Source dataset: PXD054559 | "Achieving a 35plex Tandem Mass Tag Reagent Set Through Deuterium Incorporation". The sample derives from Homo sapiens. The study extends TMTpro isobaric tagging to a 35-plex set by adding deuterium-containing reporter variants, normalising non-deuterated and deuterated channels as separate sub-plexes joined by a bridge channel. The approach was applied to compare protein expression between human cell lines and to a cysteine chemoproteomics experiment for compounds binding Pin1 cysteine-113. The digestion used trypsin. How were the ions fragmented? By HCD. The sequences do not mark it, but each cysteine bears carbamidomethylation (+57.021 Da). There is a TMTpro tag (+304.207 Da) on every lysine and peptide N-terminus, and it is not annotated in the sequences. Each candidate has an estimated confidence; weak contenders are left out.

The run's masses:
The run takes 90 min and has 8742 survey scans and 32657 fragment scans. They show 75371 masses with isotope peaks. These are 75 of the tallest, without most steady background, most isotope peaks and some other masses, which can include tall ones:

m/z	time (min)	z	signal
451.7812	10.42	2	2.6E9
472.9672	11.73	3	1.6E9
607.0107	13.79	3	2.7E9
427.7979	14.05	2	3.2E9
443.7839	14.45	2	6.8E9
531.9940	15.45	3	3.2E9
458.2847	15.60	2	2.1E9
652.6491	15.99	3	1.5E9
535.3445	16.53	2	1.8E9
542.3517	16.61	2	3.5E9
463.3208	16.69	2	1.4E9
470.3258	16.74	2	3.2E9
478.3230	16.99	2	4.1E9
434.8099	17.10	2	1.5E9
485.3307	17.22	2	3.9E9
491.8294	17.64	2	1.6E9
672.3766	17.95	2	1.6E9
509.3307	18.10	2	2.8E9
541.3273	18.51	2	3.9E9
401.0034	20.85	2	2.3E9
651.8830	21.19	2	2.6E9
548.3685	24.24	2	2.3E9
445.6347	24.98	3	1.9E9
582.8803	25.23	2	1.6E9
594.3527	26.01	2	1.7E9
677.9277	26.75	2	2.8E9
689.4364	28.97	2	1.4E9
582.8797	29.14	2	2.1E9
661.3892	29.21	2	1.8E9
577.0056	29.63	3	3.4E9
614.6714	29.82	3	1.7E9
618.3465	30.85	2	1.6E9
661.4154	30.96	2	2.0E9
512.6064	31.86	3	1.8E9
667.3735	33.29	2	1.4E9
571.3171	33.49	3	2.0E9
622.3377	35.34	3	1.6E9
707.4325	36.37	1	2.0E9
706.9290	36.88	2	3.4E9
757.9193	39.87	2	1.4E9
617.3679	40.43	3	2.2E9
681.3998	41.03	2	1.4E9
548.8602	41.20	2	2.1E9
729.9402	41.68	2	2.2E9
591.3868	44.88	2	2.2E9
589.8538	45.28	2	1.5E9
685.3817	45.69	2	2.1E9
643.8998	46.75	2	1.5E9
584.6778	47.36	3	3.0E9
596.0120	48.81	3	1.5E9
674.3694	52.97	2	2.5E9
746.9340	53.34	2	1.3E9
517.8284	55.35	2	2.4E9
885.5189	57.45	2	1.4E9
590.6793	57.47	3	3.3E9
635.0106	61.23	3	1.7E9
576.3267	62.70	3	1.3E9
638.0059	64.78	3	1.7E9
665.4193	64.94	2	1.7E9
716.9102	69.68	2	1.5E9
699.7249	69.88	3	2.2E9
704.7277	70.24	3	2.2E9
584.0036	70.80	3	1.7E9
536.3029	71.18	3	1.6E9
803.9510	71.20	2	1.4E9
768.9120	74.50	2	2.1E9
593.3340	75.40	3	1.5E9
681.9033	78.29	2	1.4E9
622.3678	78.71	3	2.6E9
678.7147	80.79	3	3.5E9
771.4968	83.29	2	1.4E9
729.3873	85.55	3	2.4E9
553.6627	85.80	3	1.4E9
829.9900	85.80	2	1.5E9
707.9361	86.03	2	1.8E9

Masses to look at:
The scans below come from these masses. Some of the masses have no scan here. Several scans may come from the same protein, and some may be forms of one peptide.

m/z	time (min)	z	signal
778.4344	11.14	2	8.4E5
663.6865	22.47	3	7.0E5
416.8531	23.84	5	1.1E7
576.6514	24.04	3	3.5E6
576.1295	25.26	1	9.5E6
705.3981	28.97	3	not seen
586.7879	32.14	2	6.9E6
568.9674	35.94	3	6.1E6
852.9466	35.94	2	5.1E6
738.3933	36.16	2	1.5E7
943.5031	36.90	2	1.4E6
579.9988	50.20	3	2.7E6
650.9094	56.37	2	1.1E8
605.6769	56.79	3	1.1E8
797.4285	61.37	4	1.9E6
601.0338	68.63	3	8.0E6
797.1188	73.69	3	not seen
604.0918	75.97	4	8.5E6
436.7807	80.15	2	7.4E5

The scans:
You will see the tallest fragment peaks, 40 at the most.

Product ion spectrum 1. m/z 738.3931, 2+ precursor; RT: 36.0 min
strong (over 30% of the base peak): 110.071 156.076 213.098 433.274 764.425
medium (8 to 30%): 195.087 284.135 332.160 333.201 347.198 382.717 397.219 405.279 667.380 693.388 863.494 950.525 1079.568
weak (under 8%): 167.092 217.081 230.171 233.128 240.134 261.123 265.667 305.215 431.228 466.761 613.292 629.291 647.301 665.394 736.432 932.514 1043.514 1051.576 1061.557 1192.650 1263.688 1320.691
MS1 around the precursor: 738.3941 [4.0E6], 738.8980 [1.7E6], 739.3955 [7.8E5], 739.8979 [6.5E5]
Best match: QPYAVSELAGH
Match probability: 99%
Labelled peaks:
110.071 → imm(H)
156.076 → y1
195.087 → y2-H2O
213.098 → y2
217.081 → int(SE)
233.128 → int(PY-CO)
261.123 → int(PY)
284.135 → y3
305.215 → whole tag
332.160 → int(PYA)
397.219 → y4
405.279 → a1
431.228 → int(PYAV)
433.274 → b1
613.292 → y6
647.301 → int(PYAVSE)
665.394 → a3
693.388 → b3
736.432 → a4
764.425 → b4
863.494 → b5
932.514 → b6-H2O
950.525 → b6
1043.514 → y10
1051.576 → a7
1061.557 → b7-H2O
1079.568 → b7
1192.650 → b8
1263.688 → b9

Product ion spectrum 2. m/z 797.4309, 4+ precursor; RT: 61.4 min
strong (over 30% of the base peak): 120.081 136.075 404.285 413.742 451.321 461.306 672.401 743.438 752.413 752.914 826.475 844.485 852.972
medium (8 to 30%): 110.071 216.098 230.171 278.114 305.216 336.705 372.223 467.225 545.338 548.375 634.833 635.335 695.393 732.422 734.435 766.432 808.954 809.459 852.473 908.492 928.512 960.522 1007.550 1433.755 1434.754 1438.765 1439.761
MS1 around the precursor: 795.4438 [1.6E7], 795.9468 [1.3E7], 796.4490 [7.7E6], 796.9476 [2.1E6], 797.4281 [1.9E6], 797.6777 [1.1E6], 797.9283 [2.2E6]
Best match: VGPNATYNFSQSLNANDLANSRPK
Match probability: 90%
Labelled peaks:
120.081 → imm(F)
136.075 → imm(Y)
216.098 → int(SQ)
278.114 → int(YN)
305.216 → whole tag
404.285 → b1
451.321 → y1
461.306 → b2
545.338 → y7(2+)
548.375 → y2
672.401 → b4
695.393 → y10(2+)
743.438 → b5
752.413 → y11(2+)
752.914 → y11(2+)+i
808.954 → y12(2+)
809.459 → y12(2+)+i
826.475 → b6-H2O
844.485 → b6
852.473 → y13(2+)
852.972 → y13(2+)+i
1007.550 → b7

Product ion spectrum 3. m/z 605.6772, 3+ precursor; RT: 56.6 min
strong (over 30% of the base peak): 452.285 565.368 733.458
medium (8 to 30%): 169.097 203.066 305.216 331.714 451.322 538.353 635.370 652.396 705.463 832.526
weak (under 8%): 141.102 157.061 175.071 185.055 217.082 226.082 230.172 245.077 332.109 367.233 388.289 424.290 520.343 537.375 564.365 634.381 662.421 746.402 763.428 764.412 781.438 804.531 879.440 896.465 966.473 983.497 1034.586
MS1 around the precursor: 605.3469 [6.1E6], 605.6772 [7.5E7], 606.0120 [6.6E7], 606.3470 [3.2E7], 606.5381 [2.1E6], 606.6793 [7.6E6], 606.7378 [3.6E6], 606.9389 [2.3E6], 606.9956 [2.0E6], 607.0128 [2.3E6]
Best match: FLPAVSDENSK
Match probability: 99%
Labelled peaks:
141.102 → int(PA-CO)
169.097 → int(PA)
175.071 → int(SD-CO)
185.055 → int(SD-H2O)
203.066 → int(SD)
217.082 → int(DE-CO)
245.077 → int(DE)
305.216 → whole tag
332.109 → int(SDE)
424.290 → a1
451.322 → y1
452.285 → b1
520.343 → y2-H2O
537.375 → a2
538.353 → y2
565.368 → b2
634.381 → y3-H2O
635.370 → y3-NH3
652.396 → y3
662.421 → b3
705.463 → a4
733.458 → b4
763.428 → y4-H2O
764.412 → y4-NH3
781.438 → y4
804.531 → a5
832.526 → b5
879.440 → y5-NH3
896.465 → y5
966.473 → y6-NH3
983.497 → y6
1034.586 → b7

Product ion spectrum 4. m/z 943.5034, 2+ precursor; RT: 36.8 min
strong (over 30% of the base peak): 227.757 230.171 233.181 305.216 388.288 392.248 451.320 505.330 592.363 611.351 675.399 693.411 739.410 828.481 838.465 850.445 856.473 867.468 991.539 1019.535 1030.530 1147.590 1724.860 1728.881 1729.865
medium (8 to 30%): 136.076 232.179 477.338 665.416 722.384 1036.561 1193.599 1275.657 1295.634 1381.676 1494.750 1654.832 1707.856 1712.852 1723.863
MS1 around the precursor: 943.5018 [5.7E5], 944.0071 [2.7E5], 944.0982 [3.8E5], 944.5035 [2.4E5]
Best match: SLSTYYQQCK
Match probability: 99%
Labelled peaks:
136.076 → imm(Y)
305.216 → whole tag
392.248 → b1
451.320 → y1
477.338 → a2
505.330 → b2
592.363 → b3
611.351 → y2
665.416 → a4
675.399 → b4-H2O
693.411 → b4
722.384 → y3-NH3
739.410 → y3
828.481 → a5
838.465 → b5-H2O
850.445 → y4-NH3
856.473 → b5
867.468 → y4
991.539 → a6
1019.535 → b6
1030.530 → y5
1147.590 → b7
1193.599 → y6
1275.657 → b8
1381.676 → y8
1494.750 → y9

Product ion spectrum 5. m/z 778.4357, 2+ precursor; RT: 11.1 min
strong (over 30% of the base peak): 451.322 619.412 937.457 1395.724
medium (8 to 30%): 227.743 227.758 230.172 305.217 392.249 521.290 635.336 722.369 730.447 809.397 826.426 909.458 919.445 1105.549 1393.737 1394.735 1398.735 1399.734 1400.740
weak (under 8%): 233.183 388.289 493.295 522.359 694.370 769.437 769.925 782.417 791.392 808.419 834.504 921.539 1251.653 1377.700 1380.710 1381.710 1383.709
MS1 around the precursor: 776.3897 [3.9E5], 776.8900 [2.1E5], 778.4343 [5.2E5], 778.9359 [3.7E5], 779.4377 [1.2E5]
Best match: SENSSQPAK
Match probability: 99%
Labelled peaks:
305.217 → whole tag
392.249 → b1
451.322 → y1
493.295 → a2
521.290 → b2
522.359 → y2
619.412 → y3
635.336 → b3
694.370 → a4
722.369 → b4
730.447 → y4-NH3
769.437 → p-H2O(2+)
769.925 → p-NH3(2+)
791.392 → b5-H2O
809.397 → b5
834.504 → y5
909.458 → a6
919.445 → b6-H2O
921.539 → y6
937.457 → b6
1105.549 → b8

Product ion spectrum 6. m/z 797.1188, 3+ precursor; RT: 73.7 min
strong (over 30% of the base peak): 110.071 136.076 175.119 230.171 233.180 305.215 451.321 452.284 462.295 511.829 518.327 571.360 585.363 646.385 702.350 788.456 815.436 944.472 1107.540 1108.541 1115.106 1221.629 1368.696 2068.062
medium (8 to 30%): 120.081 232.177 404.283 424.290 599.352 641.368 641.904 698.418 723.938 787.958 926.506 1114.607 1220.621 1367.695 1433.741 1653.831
Best match: KGEVFLYEIGGNIGER
Match probability: 99%
Labelled peaks:
120.081 → imm(F)
136.076 → imm(Y)
175.119 → y1
305.215 → whole tag
462.295 → b3(2+)
511.829 → b4(2+)
585.363 → b5(2+)
641.904 → b6(2+)
702.350 → y7
787.958 → b8(2+)
788.456 → b8(2+)+i
815.436 → y8
944.472 → y9
1107.540 → y10
1108.541 → y10+i
1220.621 → y11
1367.695 → y12

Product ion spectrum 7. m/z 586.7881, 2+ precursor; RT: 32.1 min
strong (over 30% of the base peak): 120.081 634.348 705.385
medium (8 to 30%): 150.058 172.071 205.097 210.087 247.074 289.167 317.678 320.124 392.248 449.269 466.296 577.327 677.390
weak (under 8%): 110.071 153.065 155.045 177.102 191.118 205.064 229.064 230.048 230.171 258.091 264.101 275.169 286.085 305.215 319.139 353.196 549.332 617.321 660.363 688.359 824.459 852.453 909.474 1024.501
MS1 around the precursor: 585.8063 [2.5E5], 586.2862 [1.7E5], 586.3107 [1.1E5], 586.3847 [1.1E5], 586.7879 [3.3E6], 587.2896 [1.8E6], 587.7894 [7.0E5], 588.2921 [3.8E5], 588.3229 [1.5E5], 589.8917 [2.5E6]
Best match: SGQGAFGNM
Match probability: 99%
Labelled peaks:
120.081 → imm(F)
150.058 → y1
172.071 → int(GN)
177.102 → int(FG-CO)
205.097 → int(FG)
247.074 → y2-NH3
264.101 → y2
305.215 → whole tag
319.139 → int(FGN)
392.248 → b1
449.269 → b2
549.332 → a3
577.327 → b3
617.321 → b4-NH3
634.348 → b4
677.390 → a5
688.359 → b5-NH3
705.385 → b5
824.459 → a6
852.453 → b6
909.474 → b7

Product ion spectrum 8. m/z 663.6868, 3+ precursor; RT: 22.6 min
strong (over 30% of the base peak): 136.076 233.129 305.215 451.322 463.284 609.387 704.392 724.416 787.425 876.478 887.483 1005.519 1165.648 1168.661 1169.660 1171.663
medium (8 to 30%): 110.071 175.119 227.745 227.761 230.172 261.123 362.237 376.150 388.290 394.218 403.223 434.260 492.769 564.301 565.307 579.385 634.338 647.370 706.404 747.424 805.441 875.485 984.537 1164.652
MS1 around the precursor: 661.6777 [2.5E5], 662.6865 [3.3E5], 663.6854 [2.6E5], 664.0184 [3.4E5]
Best match: GTPSGTAEPYDGTK
Match probability: 99%
Labelled peaks:
136.076 → imm(Y)
233.129 → int(PY-CO)
261.123 → int(PY)
305.215 → whole tag
362.237 → b1
376.150 → int(PYD)
451.322 → y1
463.284 → b2
492.769 → y6(2+)
609.387 → y3
647.370 → b4
704.392 → b5
706.404 → y4-H2O
724.416 → y4
787.425 → b6-H2O
805.441 → b6
876.478 → b7
887.483 → y5
984.537 → y6
1005.519 → b8

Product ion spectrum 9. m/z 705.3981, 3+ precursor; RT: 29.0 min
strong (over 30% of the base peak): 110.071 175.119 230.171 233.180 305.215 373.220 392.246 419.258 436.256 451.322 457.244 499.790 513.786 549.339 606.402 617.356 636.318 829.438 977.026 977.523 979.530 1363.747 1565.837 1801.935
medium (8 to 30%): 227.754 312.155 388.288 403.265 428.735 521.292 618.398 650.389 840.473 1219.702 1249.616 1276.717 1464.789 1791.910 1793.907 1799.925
Best match: MITTSGPTSEKPTR
Match probability: 99%
Labelled peaks:
175.119 → y1
305.215 → whole tag
373.220 → y3
403.265 → y4(2+)
436.256 → b1
549.339 → b2
650.389 → b3
1219.702 → y8
1276.717 → y9
1363.747 → y10
1464.789 → y11
1565.837 → y12

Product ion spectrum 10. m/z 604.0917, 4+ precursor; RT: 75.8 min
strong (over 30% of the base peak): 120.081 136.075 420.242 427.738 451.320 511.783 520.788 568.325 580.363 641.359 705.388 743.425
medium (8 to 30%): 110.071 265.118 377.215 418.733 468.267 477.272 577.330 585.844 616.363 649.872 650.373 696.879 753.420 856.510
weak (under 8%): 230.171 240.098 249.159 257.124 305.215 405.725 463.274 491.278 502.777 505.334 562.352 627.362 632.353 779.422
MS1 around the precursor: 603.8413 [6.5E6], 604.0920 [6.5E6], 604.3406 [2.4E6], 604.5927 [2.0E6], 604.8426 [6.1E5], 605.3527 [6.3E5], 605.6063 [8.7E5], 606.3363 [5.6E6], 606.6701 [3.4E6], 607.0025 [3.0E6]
Best match: DPVHTVSLQQFIYEK selected as M+1
Match probability: 99%
Labelled peaks:
110.071 → imm(H)
120.081 → imm(F)
136.075 → imm(Y)
257.124 → int(QQ)
305.215 → whole tag
377.215 → b4(2+)
418.733 → b5-H2O(2+)
420.242 → b1
427.738 → b5(2+)
451.320 → y1
468.267 → b6-H2O(2+)
477.272 → b6(2+)
511.783 → b7-H2O(2+)
520.788 → b7(2+)
562.352 → y2-H2O
568.325 → b8-H2O(2+)
577.330 → b8(2+)
580.363 → y2
616.363 → b3
632.353 → b9-H2O(2+)
641.359 → b9(2+)
696.879 → b10-NH3(2+)
705.388 → b10(2+)
743.425 → y3
753.420 → b4
856.510 → y4

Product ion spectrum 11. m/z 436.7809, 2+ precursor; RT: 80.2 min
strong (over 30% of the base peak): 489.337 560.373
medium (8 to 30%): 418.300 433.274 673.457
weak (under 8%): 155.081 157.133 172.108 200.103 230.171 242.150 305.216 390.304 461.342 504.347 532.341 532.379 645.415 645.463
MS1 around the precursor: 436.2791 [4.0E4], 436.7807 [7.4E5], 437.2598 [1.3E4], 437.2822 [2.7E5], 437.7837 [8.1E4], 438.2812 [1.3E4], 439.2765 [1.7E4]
Best match: unidentified

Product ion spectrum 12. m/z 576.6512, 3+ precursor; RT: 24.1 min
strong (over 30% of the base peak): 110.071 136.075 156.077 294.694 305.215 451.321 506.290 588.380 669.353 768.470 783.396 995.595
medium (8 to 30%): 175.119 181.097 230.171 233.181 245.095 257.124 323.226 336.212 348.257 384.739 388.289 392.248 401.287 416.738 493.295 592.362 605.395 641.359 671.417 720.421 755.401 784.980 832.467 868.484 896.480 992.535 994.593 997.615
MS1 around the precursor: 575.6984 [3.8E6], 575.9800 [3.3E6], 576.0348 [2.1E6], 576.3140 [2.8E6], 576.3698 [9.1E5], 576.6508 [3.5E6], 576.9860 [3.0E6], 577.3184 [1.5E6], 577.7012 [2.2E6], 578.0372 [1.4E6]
Best match: SNYNLPM(ox)HK
Match probability: 99%
Labelled peaks:
110.071 → imm(H)
136.075 → imm(Y)
245.095 → int(PM(ox))
294.694 → y2(2+)
305.215 → whole tag
384.739 → y4-CH4SO(2+)
392.248 → b1
416.738 → y4(2+)
451.321 → y1
506.290 → b2
588.380 → y2
641.359 → a3
669.353 → b3
671.417 → y3-CH4SO
755.401 → a4
768.470 → y4-CH4SO
783.396 → b4
832.467 → y4
868.484 → a5
896.480 → b5
995.595 → y6-CH4SO

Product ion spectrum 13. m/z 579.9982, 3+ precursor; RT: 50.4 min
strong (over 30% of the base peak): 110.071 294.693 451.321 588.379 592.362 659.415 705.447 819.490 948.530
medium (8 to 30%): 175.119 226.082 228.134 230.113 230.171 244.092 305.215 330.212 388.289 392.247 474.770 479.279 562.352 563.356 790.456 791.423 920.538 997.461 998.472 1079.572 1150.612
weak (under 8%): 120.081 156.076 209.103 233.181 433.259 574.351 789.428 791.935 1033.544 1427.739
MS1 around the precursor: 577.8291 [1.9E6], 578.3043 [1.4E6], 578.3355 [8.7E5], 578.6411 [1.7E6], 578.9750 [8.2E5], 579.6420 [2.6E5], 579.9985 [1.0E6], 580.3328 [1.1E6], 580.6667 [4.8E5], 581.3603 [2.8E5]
Best match: SSLLNEMAHK
Match probability: 99%
Labelled peaks:
110.071 → imm(H)
209.103 → int(AH)
226.082 → int(NE-H2O)
228.134 → int(LN)
244.092 → int(NE)
294.693 → y2(2+)
305.215 → whole tag
330.212 → y3(2+)
392.247 → b1
451.321 → y1
479.279 → b2
574.351 → b3-H2O
588.379 → y2
592.362 → b3
659.415 → y3
705.447 → b4
790.456 → y4
819.490 → b5
920.538 → a6
948.530 → b6
1033.544 → y6
1079.572 → b7
1150.612 → b8

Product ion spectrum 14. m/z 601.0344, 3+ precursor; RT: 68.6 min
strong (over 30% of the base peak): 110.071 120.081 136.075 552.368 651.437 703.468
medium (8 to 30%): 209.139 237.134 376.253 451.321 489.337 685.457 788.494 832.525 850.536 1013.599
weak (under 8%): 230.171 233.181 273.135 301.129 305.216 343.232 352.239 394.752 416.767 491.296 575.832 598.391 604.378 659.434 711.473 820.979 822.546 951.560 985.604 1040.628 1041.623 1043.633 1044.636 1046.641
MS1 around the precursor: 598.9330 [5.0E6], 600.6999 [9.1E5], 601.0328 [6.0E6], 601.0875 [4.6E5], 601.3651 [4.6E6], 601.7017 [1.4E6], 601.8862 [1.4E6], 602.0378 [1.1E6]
Best match: ALLTFYHVTK
Match probability: 99%
Labelled peaks:
110.071 → imm(H)
120.081 → imm(F)
136.075 → imm(Y)
209.139 → int(HV-CO)
237.134 → int(HV)
273.135 → int(YH-CO)
301.129 → int(YH)
305.216 → whole tag
376.253 → b1
394.752 → y4(2+)
451.321 → y1
489.337 → b2
552.368 → y2
575.832 → b7(2+)
651.437 → y3
685.457 → b4-H2O
703.468 → b4
788.494 → y4
822.546 → a5
832.525 → b5-H2O
850.536 → b5
951.560 → y5
985.604 → a6
1013.599 → b6

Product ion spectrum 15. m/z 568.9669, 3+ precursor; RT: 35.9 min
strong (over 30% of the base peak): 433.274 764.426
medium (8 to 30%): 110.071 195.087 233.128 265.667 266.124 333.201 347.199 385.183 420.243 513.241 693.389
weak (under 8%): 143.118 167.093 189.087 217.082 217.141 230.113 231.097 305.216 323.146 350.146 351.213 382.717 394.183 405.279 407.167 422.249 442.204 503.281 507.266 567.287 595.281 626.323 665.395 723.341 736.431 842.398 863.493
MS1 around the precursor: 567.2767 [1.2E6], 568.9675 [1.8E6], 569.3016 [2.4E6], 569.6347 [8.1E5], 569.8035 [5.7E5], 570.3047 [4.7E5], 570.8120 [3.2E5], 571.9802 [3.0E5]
Compared with scan 1, this peptide measures about 229.11 Da heavier. Recurring here: that scan's b1, b3, b4 and b5. Moved by the same mass: that scan's y1 to 385.183 (y3 here), y2 to 442.204 (y4 here), y3 to 513.241 (y5 here), y4 to 626.323 (y6 here), y6 to 842.398 (y8 here).
Best match: QPYAVSELAGHQT
Match probability: 99%
Labelled peaks:
110.071 → imm(H)
167.093 → int(GH-CO)
189.087 → int(SE-CO)
195.087 → int(GH)
217.082 → int(SE)
230.113 → y2-H2O
231.097 → y2-NH3
266.124 → int(HQ)
305.216 → whole tag
323.146 → int(GHQ)
385.183 → y3
394.183 → int(AGHQ)
405.279 → a1
433.274 → b1
442.204 → y4
513.241 → y5
626.323 → y6
665.395 → a3
693.389 → b3
736.431 → a4
764.426 → b4
842.398 → y8
863.493 → b5

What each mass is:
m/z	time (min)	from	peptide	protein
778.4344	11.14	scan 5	SENSSQPAK	NOP2
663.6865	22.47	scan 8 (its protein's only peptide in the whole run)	GTPSGTAEPYDGTK	BSDC1 (rests on one peptide)
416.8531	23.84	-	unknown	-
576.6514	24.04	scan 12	SNYNLPM(ox)HK	RPL4
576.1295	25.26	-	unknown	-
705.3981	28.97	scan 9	MITTSGPTSEKPTR	MAP3K7
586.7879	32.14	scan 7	SGQGAFGNM	RPL4
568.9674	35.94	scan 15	QPYAVSELAGHQT	RPL4
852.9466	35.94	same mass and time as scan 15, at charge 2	QPYAVSELAGHQT	RPL4
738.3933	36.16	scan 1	QPYAVSELAGH	RPL4
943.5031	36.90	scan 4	SLSTYYQQCK	MAP3K7
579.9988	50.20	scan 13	SSLLNEMAHK	IPO11
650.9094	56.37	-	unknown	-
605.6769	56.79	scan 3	FLPAVSDENSK	NOP2
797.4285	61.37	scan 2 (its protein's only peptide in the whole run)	VGPNATYNFSQSLNANDLANSRPK	MAGED1 (rests on one peptide)
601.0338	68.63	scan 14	ALLTFYHVTK	IPO11
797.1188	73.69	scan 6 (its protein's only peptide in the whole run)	KGEVFLYEIGGNIGER	ARHGAP18 (rests on one peptide)
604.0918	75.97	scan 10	DPVHTVSLQQFIYEK selected as M+1	IPO11
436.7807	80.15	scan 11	unknown	-

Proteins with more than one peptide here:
- Scans 1, 7, 12 and 15: 4 peptides of Large ribosomal subunit protein uL4 (RPL4, P36578). These scans cover residues 50-62, 87-95 and 275-283 of its 427 residues.
- Scans 3 and 5: 2 peptides of 28S rRNA (cytosine(4447)-C(5))-methyltransferase (NOP2, P46087). These scans cover residues 31-41 and 616-624 of its 812 residues.
- Scans 4 and 9: 2 peptides of Mitogen-activated protein kinase kinase kinase 7 (MAP3K7, O43318). These scans cover residues 464-477 and 580-589 of its 606 residues.
- Scans 10, 13 and 14: 3 peptides of Importin-11 (IPO11, Q9UI26). These scans cover residues 147-156, 807-816 and 926-940 of its 975 residues.